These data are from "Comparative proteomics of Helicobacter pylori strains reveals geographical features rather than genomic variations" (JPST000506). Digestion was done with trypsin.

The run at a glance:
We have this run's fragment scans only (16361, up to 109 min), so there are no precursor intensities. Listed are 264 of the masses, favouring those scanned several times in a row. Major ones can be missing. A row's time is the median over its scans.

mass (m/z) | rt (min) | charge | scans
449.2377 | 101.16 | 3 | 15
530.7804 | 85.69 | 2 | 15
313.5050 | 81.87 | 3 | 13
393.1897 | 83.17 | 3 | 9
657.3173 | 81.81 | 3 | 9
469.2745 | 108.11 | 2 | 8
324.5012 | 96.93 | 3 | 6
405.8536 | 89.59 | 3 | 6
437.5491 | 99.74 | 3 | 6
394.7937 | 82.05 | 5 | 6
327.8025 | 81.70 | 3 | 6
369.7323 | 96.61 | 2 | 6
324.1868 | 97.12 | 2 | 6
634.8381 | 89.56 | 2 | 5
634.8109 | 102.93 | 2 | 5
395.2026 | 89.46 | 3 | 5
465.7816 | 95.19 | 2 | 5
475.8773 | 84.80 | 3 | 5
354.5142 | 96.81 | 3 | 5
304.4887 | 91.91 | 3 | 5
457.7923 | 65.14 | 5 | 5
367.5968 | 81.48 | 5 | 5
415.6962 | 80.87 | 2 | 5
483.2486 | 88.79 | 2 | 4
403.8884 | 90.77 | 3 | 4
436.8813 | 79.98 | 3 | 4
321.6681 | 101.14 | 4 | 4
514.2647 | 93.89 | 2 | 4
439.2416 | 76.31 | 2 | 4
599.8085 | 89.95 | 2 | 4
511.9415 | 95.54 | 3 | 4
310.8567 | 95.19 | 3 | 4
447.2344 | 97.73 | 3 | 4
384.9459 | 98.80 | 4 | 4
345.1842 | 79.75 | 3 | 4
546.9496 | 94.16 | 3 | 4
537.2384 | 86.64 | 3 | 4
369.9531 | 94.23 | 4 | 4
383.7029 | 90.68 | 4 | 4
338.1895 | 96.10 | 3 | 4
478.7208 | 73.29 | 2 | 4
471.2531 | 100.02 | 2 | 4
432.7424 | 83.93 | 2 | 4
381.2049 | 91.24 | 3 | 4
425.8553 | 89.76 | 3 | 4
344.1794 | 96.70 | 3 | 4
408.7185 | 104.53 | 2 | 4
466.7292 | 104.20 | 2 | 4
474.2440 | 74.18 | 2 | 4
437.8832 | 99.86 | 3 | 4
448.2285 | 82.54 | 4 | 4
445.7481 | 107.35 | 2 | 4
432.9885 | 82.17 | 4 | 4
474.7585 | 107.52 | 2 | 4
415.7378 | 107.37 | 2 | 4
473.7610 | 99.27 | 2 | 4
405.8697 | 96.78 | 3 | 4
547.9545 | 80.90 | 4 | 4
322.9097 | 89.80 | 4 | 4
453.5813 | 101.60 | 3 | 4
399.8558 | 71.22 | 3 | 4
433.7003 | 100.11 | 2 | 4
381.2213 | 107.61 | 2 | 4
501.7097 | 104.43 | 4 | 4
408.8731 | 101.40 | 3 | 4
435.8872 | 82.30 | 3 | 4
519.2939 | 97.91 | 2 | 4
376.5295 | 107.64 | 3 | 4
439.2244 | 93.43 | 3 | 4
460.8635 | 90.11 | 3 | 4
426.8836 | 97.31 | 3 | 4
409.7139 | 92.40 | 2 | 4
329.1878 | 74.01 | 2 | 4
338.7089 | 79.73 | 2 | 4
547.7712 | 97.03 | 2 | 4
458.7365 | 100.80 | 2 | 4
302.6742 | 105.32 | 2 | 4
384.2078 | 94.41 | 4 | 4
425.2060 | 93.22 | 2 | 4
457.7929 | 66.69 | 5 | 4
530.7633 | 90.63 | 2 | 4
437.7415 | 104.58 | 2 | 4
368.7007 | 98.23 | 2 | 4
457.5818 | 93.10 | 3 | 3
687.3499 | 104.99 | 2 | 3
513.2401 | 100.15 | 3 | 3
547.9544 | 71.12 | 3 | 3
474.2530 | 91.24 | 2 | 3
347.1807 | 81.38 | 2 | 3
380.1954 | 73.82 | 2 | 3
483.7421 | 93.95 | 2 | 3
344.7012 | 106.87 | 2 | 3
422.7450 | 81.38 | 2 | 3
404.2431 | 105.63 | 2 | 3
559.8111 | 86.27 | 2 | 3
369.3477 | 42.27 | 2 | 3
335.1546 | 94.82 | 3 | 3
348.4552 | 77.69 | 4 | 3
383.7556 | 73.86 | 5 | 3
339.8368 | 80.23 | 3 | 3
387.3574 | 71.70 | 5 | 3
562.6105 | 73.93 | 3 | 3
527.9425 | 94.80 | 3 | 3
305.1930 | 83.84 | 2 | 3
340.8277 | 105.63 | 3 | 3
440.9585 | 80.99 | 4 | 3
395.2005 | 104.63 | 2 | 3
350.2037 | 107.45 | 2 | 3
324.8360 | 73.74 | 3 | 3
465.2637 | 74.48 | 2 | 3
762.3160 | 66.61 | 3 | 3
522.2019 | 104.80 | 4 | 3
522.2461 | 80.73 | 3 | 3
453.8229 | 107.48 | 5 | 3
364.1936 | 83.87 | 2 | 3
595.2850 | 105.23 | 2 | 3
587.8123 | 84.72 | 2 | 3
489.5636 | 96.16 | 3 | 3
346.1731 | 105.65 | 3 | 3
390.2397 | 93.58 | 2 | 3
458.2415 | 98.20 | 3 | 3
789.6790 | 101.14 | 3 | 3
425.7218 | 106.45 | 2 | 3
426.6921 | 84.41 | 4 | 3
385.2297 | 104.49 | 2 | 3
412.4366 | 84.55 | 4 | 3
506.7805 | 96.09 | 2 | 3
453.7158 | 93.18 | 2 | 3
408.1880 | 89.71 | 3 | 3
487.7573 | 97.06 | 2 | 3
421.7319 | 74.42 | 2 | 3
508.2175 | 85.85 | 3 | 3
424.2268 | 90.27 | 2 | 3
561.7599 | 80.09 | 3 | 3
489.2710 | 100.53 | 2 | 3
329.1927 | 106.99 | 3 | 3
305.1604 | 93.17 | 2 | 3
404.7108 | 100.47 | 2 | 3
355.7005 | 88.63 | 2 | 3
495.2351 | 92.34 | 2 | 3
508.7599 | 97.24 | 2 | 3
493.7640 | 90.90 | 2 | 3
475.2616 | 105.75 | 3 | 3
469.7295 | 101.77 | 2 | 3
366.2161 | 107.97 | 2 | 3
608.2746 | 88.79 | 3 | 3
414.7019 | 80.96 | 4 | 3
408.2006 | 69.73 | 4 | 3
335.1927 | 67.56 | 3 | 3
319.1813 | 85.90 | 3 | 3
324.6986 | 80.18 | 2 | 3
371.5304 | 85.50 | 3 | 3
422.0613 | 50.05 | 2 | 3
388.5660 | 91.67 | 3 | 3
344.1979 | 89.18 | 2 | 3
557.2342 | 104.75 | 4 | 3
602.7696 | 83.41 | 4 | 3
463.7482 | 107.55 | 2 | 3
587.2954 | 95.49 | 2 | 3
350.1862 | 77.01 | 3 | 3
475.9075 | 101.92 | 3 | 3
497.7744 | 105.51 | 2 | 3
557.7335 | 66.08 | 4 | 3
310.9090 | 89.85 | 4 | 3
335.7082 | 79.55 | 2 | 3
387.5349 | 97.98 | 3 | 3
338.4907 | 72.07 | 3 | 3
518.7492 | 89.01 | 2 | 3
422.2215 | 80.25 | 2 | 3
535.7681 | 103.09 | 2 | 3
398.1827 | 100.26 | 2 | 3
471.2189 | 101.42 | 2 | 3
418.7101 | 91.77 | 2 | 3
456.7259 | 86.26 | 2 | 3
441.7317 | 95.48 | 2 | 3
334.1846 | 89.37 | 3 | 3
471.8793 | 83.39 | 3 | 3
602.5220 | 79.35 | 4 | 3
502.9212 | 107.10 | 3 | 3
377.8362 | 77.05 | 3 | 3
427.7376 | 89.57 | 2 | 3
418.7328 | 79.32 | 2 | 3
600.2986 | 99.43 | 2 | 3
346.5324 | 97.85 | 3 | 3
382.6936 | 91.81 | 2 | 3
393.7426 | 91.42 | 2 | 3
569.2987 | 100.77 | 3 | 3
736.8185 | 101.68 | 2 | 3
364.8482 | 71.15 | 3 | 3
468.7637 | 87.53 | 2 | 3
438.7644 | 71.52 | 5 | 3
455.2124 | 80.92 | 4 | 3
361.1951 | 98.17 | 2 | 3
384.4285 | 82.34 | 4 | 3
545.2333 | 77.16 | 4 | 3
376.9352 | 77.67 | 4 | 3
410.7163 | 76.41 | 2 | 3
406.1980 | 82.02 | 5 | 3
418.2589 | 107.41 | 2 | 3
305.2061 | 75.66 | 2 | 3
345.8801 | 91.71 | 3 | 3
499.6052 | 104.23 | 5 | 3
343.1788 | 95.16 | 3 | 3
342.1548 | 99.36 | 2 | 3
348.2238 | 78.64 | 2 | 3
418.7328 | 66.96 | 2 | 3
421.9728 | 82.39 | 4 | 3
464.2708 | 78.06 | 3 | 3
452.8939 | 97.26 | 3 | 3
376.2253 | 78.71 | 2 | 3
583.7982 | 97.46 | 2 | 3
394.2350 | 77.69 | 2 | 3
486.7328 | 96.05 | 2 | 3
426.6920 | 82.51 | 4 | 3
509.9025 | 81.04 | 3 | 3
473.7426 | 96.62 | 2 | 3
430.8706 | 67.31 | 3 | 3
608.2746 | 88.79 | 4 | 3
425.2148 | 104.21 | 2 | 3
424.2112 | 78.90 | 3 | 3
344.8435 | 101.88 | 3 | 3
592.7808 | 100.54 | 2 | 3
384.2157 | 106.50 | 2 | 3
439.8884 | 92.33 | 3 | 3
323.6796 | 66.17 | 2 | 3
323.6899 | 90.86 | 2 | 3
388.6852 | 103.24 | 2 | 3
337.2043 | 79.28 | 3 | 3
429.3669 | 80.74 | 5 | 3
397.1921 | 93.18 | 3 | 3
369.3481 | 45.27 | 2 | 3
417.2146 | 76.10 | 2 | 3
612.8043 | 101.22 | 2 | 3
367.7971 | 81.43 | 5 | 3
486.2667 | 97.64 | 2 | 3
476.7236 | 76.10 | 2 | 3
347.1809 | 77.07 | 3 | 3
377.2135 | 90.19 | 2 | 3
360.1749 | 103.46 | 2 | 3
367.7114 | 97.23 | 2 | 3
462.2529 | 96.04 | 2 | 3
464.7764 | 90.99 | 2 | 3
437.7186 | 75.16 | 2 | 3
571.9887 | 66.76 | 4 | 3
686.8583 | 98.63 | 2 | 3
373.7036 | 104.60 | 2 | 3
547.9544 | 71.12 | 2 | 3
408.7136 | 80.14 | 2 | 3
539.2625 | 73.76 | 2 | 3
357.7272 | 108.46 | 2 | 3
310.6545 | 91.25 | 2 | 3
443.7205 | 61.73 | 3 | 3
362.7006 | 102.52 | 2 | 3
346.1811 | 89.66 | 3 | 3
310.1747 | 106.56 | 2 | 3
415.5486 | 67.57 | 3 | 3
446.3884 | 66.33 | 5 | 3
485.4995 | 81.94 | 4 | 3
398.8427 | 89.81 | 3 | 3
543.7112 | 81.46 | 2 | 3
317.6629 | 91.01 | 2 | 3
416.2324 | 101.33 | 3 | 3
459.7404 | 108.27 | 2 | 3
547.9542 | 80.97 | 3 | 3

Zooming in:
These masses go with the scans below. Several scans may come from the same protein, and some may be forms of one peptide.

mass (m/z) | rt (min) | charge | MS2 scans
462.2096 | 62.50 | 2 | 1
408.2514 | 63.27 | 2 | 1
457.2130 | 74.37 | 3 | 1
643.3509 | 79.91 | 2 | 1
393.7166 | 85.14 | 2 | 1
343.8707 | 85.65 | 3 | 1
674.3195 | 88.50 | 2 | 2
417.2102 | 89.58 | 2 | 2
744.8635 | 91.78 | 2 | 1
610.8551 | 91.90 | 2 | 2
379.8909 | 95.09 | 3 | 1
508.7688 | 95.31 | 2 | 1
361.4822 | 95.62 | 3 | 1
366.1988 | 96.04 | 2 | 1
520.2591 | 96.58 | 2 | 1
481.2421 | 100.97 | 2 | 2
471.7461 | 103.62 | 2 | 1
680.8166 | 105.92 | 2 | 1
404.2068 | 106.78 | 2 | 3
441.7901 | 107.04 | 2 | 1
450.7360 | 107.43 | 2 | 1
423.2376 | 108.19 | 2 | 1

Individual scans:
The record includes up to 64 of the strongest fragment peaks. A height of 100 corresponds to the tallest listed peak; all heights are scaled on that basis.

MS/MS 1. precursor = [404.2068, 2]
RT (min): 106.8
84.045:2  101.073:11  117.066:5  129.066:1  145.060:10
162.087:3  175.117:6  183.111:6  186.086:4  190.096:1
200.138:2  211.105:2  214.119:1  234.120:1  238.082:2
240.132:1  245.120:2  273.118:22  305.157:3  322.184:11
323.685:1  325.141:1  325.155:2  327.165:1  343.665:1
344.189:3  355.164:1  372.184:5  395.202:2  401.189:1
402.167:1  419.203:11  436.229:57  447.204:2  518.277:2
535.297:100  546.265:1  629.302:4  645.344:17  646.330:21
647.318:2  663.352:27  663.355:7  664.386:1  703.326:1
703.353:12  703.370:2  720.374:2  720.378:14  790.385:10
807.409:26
Possible peptides:
#1 SGQVNFR, 99%
Ions assigned: 84.045 immonium Q-NH3, 117.066 a2+, 145.060 b2+, 175.117 y1+, 186.086 int(GQ), 214.119 int(VN), 245.120 a3+, 273.118 b3+, 305.157 y2-NH3+, 322.184 y2+, 344.189 a4+, 355.164 b4-NH3+, 372.184 b4+, 395.202 parent-H2O++, 419.203 y3-NH3+, 436.229 y3+, 518.277 y4-NH3+, 535.297 y4+, 646.330 y5-NH3+, 663.355 y5+, 703.353 y6-NH3+, 720.378 y6+, 807.409 parent+

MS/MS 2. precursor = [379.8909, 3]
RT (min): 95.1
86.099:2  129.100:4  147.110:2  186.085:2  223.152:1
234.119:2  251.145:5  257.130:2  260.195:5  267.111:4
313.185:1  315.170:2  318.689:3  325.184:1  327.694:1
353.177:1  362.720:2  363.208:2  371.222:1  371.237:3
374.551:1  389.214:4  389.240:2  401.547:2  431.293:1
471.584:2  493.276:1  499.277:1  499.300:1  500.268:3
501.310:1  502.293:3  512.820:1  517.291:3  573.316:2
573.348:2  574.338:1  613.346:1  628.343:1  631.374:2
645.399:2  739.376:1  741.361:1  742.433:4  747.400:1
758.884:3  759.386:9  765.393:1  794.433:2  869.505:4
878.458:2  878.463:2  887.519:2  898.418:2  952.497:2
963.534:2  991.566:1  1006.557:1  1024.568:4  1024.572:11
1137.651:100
Possible peptides:
#1 LHEIKQELK, 99%
Ions assigned: 86.099 immonium L/I, 129.100 y1-H2O+, 147.110 y1+, 223.152 a2+, 260.195 y2+, 371.222 y3-H2O+, 389.240 y3+, 493.276 b4+, 500.268 y4-NH3+, 517.291 y4+, 645.399 y5+, 869.505 y7-H2O+, 878.463 b7+, 887.519 y7+, 991.566 b8+, 1006.557 y8-H2O+, 1024.572 y8+, 1137.651 parent+

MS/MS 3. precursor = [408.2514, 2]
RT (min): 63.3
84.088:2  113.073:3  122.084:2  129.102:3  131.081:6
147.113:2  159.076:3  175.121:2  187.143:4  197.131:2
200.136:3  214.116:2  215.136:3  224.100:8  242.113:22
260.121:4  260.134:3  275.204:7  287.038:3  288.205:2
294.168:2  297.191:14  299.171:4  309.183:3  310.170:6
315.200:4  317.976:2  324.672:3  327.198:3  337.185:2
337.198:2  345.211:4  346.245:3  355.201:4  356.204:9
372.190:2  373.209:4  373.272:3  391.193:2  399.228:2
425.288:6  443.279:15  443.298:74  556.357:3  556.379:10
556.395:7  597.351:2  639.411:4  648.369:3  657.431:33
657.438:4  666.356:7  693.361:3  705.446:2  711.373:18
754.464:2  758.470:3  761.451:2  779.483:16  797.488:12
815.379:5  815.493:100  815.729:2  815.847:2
Possible peptides:
#1 GTTIPAKK, 99%
Ions assigned: 129.102 y1-H2O+, 131.081 a2+, 147.113 y1+, 159.076 b2+, 242.113 b3-H2O+, 260.121 b3+, 275.204 y2+, 297.191 int(PAK), 345.211 a4+, 346.245 y3+, 355.201 b4-H2O+, 373.209 b4+, 425.288 y4-H2O+, 443.298 y4+, 556.379 y5+, 639.411 y6-H2O+, 657.431 y6+, 758.470 y7+, 815.493 parent+

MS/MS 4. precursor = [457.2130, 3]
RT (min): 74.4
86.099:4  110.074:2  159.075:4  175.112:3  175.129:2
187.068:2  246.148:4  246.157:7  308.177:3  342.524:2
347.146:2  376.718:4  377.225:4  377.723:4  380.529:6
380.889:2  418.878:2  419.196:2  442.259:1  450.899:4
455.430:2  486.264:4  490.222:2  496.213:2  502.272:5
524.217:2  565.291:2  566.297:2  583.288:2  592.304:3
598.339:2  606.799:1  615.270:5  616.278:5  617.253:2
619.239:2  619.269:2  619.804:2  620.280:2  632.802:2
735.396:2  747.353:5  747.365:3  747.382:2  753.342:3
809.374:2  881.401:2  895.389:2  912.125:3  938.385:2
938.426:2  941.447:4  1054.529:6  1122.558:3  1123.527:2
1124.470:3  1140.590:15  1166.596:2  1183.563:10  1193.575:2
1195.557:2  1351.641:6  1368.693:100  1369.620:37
Possible peptides:
#1 DAELH[Carbamidomethyl]KEEDAR, 40%
#2 something else, 60%
Ions assigned: 110.074 immonium H, 159.075 a2+, 187.068 b2+, 246.157 y2+, 490.222 y4+, 583.288 y9-H2O++, 619.269 y5+, 747.365 y6+, 941.447 y7+, 1054.529 y8+, 1124.470 b9+, 1183.563 y9+

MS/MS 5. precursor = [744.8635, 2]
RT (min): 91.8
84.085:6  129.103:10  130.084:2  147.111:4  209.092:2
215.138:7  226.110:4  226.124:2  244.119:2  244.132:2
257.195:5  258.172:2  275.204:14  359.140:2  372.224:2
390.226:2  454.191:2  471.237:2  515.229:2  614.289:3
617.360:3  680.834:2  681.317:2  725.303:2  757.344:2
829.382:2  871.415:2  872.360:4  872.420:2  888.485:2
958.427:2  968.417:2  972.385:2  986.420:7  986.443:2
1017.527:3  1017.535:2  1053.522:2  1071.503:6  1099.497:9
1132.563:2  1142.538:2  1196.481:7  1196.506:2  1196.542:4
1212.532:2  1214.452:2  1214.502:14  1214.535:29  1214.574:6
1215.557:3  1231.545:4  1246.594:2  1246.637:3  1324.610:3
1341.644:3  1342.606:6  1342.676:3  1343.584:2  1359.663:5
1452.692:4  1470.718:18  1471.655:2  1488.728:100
Possible peptides:
#1 ELNDERDNIDKK, 99%
Ions assigned: 129.103 y1-H2O+, 130.084 y1-NH3+, 147.111 y1+, 215.138 a2+, 257.195 y2-H2O+, 275.204 y2+, 372.224 y3-H2O+, 390.226 y3+, 454.191 b4-H2O+, 617.360 y5+, 757.344 b6+, 872.360 b7+, 888.485 y7+, 968.417 b8-H2O+, 986.420 b8+, 1017.535 y8+, 1071.503 a9+, 1099.497 b9+, 1132.563 y9+, 1196.506 b10-H2O+, 1214.535 b10+, 1246.594 y10+, 1324.610 b11-H2O+, 1341.644 y11-H2O+, 1342.606 b11+, 1342.676 y11-NH3+, 1359.663 y11+, 1488.728 parent+

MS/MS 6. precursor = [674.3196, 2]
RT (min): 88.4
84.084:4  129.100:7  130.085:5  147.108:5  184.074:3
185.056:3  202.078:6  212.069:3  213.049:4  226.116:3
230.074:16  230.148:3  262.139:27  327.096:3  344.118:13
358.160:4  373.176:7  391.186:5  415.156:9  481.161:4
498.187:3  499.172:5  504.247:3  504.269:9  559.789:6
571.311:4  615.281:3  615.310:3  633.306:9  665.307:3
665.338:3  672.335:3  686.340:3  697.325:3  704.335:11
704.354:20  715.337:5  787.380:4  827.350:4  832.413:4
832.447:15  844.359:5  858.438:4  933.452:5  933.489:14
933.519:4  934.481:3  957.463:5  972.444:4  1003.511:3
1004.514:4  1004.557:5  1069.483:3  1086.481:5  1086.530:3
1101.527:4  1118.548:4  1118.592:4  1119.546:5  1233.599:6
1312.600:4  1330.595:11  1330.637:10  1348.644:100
Possible peptides:
#1 NDNATKAELEDK, 99%
Ions assigned: 130.085 y1-NH3+, 202.078 a2+, 212.069 b2-H2O+, 213.049 b2-NH3+, 230.074 b2+, 230.148 int(TK), 262.139 y2+, 327.096 b3-NH3+, 344.118 b3+, 358.160 int(LED), 373.176 y3-H2O+, 391.186 y3+, 415.156 b4+, 498.187 b5-H2O+, 499.172 b5-NH3+, 504.269 y4+, 559.789 y10++, 615.310 y5-H2O+, 633.306 y5+, 665.307 parent-H2O++, 686.340 y6-H2O+, 697.325 b7-H2O+, 704.354 y6+, 715.337 b7+, 827.350 b8-NH3+, 832.447 y7+, 933.489 y8+, 957.463 b9+, 1004.514 y9+, 1069.483 b10-NH3+, 1101.527 y10-NH3+, 1118.548 y10+, 1119.546 y10+ iso1, 1233.599 y11+

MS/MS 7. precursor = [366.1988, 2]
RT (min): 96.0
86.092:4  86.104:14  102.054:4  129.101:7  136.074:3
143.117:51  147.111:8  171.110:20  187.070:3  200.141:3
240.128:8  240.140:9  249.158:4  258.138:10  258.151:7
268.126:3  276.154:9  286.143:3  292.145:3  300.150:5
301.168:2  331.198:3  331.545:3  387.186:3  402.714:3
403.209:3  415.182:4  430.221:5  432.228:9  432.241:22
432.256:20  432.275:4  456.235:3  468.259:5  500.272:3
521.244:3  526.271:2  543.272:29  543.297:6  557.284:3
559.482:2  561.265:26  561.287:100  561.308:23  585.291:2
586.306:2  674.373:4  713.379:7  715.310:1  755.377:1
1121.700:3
Possible peptides:
#1 GLEGVEK, 80%
#2 something else, 20%
Ions assigned: 102.054 immonium E, 129.101 y1-H2O+, 143.117 a2+, 147.111 y1+, 171.110 b2+, 187.070 int(EG), 276.154 y2+, 300.150 b3+, 415.182 int(EGVE), 432.241 y4+, 456.235 b5+, 543.272 y5-H2O+, 561.287 y5+, 585.291 b6+, 674.373 y6+

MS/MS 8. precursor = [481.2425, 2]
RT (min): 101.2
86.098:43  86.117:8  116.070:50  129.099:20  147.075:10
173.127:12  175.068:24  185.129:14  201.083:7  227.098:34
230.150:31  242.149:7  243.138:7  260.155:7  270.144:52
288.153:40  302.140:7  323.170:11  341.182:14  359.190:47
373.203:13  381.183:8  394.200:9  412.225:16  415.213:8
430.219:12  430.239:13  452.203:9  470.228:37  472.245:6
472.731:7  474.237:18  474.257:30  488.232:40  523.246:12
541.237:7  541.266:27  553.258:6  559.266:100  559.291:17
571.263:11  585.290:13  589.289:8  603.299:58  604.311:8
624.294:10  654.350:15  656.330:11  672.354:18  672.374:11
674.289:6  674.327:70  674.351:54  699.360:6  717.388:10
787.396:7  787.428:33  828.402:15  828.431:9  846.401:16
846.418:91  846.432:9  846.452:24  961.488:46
Possible peptides:
#1 SSIAETKEP, 99%
Ions assigned: 86.098 immonium L/I, 116.070 y1+, 147.075 a2+, 185.129 int(IA), 227.098 y2-H2O+, 230.150 int(TK), 260.155 a3+, 270.144 b3-H2O+, 288.153 b3+, 341.182 b4-H2O+, 359.190 b4+, 373.203 y3+, 470.228 b5-H2O+, 472.245 parent-H2O++, 472.731 parent-NH3++, 474.257 y4+, 488.232 b5+, 571.263 b6-H2O+, 585.290 y5-H2O+, 589.289 b6+, 603.299 y5+, 656.330 y6-H2O+, 674.327 y6+, 699.360 b7-H2O+, 717.388 b7+, 787.428 y7+, 828.402 b8-H2O+, 846.418 b8+

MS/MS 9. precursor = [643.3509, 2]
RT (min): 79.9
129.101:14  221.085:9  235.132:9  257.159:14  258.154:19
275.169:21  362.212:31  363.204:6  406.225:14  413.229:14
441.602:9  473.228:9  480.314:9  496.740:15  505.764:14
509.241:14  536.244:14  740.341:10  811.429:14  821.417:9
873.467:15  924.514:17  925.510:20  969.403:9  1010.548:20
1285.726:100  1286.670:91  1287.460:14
Possible peptides:
#1 KFHNQGVISQK, 99%
Ions assigned: 129.101 y1-H2O+, 257.159 y2-H2O+, 275.169 y2+, 413.229 b3+, 505.764 y9++, 811.429 b7+, 873.467 y8+, 924.514 b8+, 1010.548 y9+

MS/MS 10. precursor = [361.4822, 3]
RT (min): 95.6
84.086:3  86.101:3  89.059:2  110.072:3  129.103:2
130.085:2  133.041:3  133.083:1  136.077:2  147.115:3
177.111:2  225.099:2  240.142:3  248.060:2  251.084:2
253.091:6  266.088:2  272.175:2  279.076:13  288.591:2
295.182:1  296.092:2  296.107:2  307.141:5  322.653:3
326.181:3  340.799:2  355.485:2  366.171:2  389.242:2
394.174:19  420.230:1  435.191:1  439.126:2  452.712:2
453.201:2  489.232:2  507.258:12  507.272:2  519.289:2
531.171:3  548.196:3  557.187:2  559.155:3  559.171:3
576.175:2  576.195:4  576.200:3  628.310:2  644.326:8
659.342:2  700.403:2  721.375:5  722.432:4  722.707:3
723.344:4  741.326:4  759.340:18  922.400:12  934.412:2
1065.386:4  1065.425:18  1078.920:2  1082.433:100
Possible peptides:
#1 C[Carbamidomethyl]YDHLSC[Carbamidomethyl]K, 99%
Ions assigned: 110.072 immonium H, 129.103 y1-H2O+, 130.085 y1-NH3+, 133.041 a1+, 136.077 immonium Y, 147.115 y1+, 288.591 b4++, 296.107 a2+, 307.141 y2+, 355.485 parent-H2O+++, 394.174 y3+, 439.126 b3+, 453.201 y7-NH3++, 507.258 y4+, 576.195 b4+, 644.326 y5+, 741.326 y6-H2O+, 759.340 y6+, 922.400 y7+, 1082.433 parent+

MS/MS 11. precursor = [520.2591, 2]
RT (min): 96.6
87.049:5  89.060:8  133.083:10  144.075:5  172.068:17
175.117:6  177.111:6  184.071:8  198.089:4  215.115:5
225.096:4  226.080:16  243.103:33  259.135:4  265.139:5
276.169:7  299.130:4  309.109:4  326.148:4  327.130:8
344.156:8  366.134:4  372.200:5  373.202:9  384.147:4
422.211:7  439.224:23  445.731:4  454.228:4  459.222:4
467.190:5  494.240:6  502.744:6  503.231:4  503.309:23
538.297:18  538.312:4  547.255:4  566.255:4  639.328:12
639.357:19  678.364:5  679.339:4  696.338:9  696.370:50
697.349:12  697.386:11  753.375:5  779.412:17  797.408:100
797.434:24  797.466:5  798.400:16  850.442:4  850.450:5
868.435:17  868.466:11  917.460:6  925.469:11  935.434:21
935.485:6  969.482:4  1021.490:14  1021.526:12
Possible peptides:
#1 NGATGTVYTR, 99%
Ions assigned: 144.075 a2+, 175.117 y1+, 215.115 a3+, 225.096 b3-H2O+, 226.080 b3-NH3+, 259.135 y2-NH3+, 276.169 y2+, 326.148 b4-H2O+, 327.130 b4-NH3+, 344.156 b4+, 384.147 b5-NH3+, 422.211 y3-NH3+, 439.224 y3+, 454.228 y9-H2O++, 538.297 y4+, 639.357 y5+, 678.364 y6-H2O+, 679.339 y6-NH3+, 696.370 y6+, 779.412 y7-H2O+, 797.408 y7+, 850.442 y8-H2O+, 868.466 y8+, 925.469 y9+

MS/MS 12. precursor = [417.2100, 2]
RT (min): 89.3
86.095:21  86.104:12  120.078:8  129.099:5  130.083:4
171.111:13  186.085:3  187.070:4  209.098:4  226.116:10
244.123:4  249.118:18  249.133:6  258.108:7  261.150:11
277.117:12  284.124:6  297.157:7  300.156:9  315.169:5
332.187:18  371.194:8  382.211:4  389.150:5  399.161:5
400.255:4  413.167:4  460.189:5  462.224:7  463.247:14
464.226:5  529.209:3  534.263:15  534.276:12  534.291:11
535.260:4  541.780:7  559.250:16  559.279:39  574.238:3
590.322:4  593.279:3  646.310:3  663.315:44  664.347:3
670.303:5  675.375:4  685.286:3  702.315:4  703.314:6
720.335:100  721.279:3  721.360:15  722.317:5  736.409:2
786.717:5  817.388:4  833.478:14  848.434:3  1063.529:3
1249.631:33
Possible peptides:
#1 LGEAMANK, 99%
Ions assigned: 86.095 immonium L/I, 171.111 b2+, 258.108 int(GEA), 300.156 b3+, 315.169 y3-NH3+, 332.187 y3+, 371.194 b4+, 389.150 int(GEAM), 534.276 y5+, 663.315 y6+, 702.315 y7-H2O+, 703.314 y7-NH3+, 720.335 y7+

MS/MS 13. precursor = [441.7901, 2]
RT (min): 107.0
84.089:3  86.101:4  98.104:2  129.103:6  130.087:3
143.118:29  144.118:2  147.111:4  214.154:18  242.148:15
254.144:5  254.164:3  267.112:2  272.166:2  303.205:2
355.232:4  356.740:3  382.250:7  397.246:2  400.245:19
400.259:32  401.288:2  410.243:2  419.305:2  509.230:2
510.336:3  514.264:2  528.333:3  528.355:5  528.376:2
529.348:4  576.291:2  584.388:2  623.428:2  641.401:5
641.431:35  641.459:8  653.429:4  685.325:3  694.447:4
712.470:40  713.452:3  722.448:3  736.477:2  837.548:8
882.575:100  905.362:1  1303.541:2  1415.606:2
Possible peptides:
#1 [Carbamidomethyl]-IALKPGVK, 80%
#2 something else, 20%
Ions assigned: 129.103 y1-H2O+, 130.087 y1-NH3+, 143.118 a1+, 147.111 y1+, 214.154 a2+, 242.148 b2+, 303.205 y3+, 355.232 b3+, 356.740 y7++, 400.259 y4+, 528.355 y5+, 641.431 y6+, 712.470 y7+, 736.477 b7+, 882.575 parent+

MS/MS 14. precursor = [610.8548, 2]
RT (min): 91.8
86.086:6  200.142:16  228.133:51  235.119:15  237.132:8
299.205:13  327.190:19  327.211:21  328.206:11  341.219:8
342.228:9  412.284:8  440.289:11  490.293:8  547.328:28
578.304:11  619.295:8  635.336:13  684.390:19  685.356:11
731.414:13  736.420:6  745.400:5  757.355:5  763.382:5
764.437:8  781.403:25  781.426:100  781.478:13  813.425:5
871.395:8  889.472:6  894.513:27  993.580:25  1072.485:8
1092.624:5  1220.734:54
Possible peptides:
#1 GAVVLPH[Carbamidomethyl]GTGKK, 60%
#2 GAVVLPHGTGK[Carbamidomethyl]K, 10%
#3 something else, 30%
Positional isomers that this scan does not fully resolve.
Ions assigned (best match): 200.142 a3+, 228.133 b3+, 440.289 b5+, 490.293 y5+, 684.390 y6+, 731.414 b7+, 781.426 y7+, 889.472 b9+, 894.513 y8+, 993.580 y9+, 1092.624 y10+

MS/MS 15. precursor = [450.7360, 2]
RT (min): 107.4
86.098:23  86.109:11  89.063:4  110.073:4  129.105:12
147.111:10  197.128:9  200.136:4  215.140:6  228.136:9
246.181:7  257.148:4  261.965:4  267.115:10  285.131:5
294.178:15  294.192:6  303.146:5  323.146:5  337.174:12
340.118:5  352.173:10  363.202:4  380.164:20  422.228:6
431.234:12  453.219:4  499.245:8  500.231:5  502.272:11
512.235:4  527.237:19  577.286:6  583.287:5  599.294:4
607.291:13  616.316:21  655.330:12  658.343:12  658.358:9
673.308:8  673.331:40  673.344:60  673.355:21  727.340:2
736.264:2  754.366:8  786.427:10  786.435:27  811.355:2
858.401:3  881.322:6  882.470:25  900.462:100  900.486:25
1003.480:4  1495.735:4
Possible peptides:
#1 GGLGNAHFK, 99%
Ions assigned: 86.098 immonium L/I, 110.073 immonium H, 147.111 y1+, 200.136 a3+, 228.136 b3+, 294.178 y2+, 323.146 int(NAH), 337.174 y6++, 380.164 int(GNAH), 422.228 y8++, 431.234 y3+, 502.272 y4+, 599.294 y5-NH3+, 607.291 b7+, 616.316 y5+, 673.344 y6+, 754.366 b8+, 786.427 y7+, 900.462 parent+

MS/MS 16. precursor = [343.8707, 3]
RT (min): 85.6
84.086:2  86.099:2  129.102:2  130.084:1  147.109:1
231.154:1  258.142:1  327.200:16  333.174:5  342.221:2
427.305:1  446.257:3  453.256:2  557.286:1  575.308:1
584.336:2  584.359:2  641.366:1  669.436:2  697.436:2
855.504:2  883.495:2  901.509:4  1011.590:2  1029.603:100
Possible peptides:
#1 [Carbamidomethyl]-RKLELGEK, 25%
#2 RK[Carbamidomethyl]LELGEK, 15%
#3 something else, 60%
Positional isomers that this scan does not fully resolve.
Ions assigned (best match): 86.099 immonium L/I, 129.102 y1-H2O+, 130.084 y1-NH3+, 258.142 y2-H2O+, 333.174 y3+, 342.221 b2+, 446.257 y4+, 557.286 y5-H2O+, 575.308 y5+, 584.359 b4+, 669.436 a5+, 697.436 b5+, 855.504 a7+, 883.495 b7+, 1029.603 parent+

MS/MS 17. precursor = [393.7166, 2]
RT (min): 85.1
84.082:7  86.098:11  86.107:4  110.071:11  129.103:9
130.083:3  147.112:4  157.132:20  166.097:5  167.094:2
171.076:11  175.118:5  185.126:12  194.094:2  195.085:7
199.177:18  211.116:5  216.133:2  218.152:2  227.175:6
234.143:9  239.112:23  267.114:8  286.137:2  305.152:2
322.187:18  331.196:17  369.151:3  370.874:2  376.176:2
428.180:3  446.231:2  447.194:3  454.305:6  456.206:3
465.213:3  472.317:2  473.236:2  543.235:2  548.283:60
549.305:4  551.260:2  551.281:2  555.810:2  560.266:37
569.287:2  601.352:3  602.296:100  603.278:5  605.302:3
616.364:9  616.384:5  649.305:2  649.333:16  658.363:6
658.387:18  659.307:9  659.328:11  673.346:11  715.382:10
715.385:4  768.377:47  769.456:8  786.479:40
Possible peptides:
#1 LINDPSK, 90%
Ions assigned: 129.103 y1-H2O+, 147.112 y1+, 199.177 a2+, 216.133 y2-H2O+, 227.175 b2+, 234.143 y2+, 331.196 y3+, 543.235 y5-NH3+, 560.266 y5+, 673.346 y6+

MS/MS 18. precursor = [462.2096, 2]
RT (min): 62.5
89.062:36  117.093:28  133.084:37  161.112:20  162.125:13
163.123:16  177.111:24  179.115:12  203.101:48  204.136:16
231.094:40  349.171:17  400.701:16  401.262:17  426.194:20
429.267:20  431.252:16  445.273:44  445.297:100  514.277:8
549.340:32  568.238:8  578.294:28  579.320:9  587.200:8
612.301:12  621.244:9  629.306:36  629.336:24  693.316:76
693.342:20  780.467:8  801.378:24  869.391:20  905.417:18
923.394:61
Possible peptides:
#1 TEDM[Oxidation]GVAGK, 90%
Ions assigned: 203.101 a2+, 204.136 y2+, 231.094 b2+, 578.294 y6+, 693.316 y7+

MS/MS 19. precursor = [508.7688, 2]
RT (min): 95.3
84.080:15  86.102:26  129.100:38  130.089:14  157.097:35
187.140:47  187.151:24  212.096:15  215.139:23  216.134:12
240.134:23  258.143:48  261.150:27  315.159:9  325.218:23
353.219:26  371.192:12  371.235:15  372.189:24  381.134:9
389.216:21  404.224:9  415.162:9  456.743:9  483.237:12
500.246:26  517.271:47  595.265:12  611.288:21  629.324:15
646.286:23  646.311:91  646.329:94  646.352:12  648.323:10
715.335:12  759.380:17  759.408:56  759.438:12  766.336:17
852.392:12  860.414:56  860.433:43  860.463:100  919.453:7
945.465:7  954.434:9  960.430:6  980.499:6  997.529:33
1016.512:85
Possible peptides:
#1 GVTLEQQNK, 99%
Ions assigned: 84.080 immonium K-NH3, 129.100 a2+, 157.097 b2+, 240.134 b3-H2O+, 258.143 b3+, 353.219 b4-H2O+, 371.192 y6-H2O++, 371.235 b4+, 372.189 y3-NH3+, 389.216 y3+, 500.246 y4-NH3+, 517.271 y4+, 646.311 y5+, 759.408 y6+, 860.433 y7+

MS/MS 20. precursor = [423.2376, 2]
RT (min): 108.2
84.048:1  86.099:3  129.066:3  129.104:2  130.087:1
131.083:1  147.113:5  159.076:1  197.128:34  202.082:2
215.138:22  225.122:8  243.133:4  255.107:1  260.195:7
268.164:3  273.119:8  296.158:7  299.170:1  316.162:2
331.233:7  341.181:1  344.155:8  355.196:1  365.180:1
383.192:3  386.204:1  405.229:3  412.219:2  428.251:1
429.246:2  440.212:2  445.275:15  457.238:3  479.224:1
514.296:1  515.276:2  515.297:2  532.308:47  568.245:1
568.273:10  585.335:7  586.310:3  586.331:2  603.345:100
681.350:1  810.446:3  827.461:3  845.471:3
Possible peptides:
#1 EIASNALK, 99%
Ions assigned: 129.104 y1-H2O+, 130.087 y1-NH3+, 147.113 y1+, 159.076 int(AS), 202.082 int(SN), 215.138 a2+, 225.122 b2-H2O+, 243.133 b2+, 255.107 int(ASN-H2O), 260.195 y2+, 273.119 int(ASN), 296.158 b3-H2O+, 299.170 int(NAL), 331.233 y3+, 344.155 int(ASNA), 383.192 b4-H2O+, 386.204 int(IASN), 428.251 y4-NH3+, 445.275 y4+, 514.296 y5-H2O+, 515.276 y5-NH3+, 532.308 y5+, 568.273 b6-H2O+, 585.335 y6-H2O+, 586.310 y6-NH3+, 603.345 y6+, 681.350 b7-H2O+, 845.471 parent+

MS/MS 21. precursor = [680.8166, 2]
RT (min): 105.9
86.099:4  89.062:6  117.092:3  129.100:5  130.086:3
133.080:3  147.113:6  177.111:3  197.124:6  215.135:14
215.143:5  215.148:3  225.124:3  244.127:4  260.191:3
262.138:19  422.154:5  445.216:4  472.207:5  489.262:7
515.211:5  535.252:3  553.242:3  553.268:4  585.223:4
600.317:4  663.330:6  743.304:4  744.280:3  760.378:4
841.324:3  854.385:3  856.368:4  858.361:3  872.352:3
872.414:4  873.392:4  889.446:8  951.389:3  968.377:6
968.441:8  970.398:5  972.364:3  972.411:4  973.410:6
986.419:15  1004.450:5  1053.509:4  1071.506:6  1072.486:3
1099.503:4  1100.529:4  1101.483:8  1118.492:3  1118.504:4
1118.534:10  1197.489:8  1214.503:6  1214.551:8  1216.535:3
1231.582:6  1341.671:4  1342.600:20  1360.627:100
Against scan 5, this peptide measures about 128.09 Da lighter. The peaks in common include that scan's b8+, b9+, b10+ and y1+. Shifted by that mass: scan 5's y3+ to 262.138 (y2+ here), y5+ to 489.262 (y4+ here), y8+ to 889.446 (y7+ here), y9+ to 1004.450 (y8+ here), y10+ to 1118.504 (y9+ here).
Possible peptides:
#1 ELNDERDNIDK, 99%
Ions assigned: 86.099 immonium L/I, 130.086 y1-NH3+, 147.113 y1+, 215.135 a2+, 225.124 b2-H2O+, 244.127 y2-H2O+, 262.138 y2+, 445.216 y7++, 472.207 b4+, 489.262 y4+, 872.414 y7-NH3+, 889.446 y7+, 986.419 b8+, 1004.450 y8+, 1071.506 a9+, 1099.503 b9+, 1101.483 y9-NH3+, 1118.504 y9+, 1197.489 b10-NH3+, 1214.551 b10+, 1231.582 y10+, 1360.627 parent+

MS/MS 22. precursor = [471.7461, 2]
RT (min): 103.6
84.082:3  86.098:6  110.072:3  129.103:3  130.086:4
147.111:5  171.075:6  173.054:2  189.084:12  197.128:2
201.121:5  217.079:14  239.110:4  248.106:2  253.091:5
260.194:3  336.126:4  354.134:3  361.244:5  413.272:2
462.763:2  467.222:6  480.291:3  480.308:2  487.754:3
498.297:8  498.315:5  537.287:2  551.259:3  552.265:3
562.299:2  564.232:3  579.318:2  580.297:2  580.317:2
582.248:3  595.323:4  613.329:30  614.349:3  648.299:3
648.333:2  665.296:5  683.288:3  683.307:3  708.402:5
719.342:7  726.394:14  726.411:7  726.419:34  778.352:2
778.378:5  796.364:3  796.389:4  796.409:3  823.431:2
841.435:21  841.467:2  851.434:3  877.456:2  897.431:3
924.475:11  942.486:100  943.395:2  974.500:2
Possible peptides:
#1 TDIDHTLK, 99%
Ions assigned: 86.098 immonium L/I, 110.072 immonium H, 130.086 y1-NH3+, 147.111 y1+, 189.084 a2+, 217.079 b2+, 260.194 y2+, 361.244 y3+, 467.222 int(IDHT), 480.291 y4-H2O+, 498.297 y4+, 564.232 b5-H2O+, 582.248 b5+, 595.323 y5-H2O+, 613.329 y5+, 665.296 b6-H2O+, 683.307 b6+, 708.402 y6-H2O+, 726.411 y6+, 778.378 b7-H2O+, 796.389 b7+, 823.431 y7-H2O+, 841.435 y7+, 942.486 parent+

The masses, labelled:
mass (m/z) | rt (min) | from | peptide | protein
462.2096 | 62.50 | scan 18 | TEDM[Oxidation]GVAGK | Band 7 domain-containing protein (A0A024C3S1)
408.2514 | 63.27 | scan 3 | GTTIPAKK | dnaK
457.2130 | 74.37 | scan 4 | DAELH[Carbamidomethyl]KEEDAR (only a guess) | a variant or close relative of dnaK, if the peptide is right
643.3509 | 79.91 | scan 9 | KFHNQGVISQK | Outer membrane protein (A0A438ZIQ3)
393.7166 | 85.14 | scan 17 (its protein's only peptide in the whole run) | LINDPSK | nusA (rests on one peptide)
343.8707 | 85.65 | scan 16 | [Carbamidomethyl]-RKLELGEK (only a guess) | mqo, if the peptide is right
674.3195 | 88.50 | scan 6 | NDNATKAELEDK | dnaK
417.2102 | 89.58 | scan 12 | LGEAMANK | dnaK
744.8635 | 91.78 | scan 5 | ELNDERDNIDKK | Thioredoxin fold domain-containing protein (A0ABD7CDU5)
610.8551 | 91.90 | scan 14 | GAVVLPH[Carbamidomethyl]GTGKK (uncertain) | rplA, if the peptide is right
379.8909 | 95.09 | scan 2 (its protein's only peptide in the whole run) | LHEIKQELK | RNA-binding protein KhpB N-terminal domain-containing protein (A0AAD1G4L4) (rests on one peptide)
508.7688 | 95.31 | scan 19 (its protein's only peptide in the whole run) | GVTLEQQNK | Glycosyltransferase family 8 protein (A0A7K1P2F0) (rests on one peptide)
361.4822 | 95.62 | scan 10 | C[Carbamidomethyl]YDHLSC[Carbamidomethyl]K | a variant or close relative of dnaB
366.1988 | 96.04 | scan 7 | GLEGVEK (uncertain) | obgE, if the peptide is right
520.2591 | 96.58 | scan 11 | NGATGTVYTR | dnaB
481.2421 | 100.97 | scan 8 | SSIAETKEP | Band 7 domain-containing protein (A0A024C3S1)
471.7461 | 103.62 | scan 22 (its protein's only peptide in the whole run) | TDIDHTLK | indole-3-glycerol-phosphate synthase (Q0Q6X2) (rests on one peptide)
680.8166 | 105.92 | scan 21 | ELNDERDNIDK | Thioredoxin fold domain-containing protein (A0ABD7CDU5)
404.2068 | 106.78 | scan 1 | SGQVNFR | rplA
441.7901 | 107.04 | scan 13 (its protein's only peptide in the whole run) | [Carbamidomethyl]-IALKPGVK (uncertain) | Uncharacterized protein (A0A7K1P1F8), if the peptide is right (rests on one peptide)
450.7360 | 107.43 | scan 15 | GGLGNAHFK | obgE
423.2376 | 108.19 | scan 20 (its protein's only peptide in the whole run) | EIASNALK | ffh (rests on one peptide)

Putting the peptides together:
- Scans 3, 6 and 12: 3 peptides of Chaperone protein DnaK (dnaK, P55994). These scans cover residues 409-416, 572-583 and 594-601 of its 620 residues. Scan 4 may belong here too.
- Scans 5 and 21: 2 peptides of Thioredoxin fold domain-containing protein (HGK51_05095, A0ABD7CDU5). These scans cover residues 47-58 of its 223 residues.
- Scans 8 and 18: 2 peptides of Band 7 domain-containing protein (BIZ48_00650, A0A024C3S1). These scans cover residues 112-120 and 354-362 of its 362 residues.
- Scans 10 and 11: 2 peptides of Replicative DNA helicase DnaB (dnaB, O25916) or of its close relatives.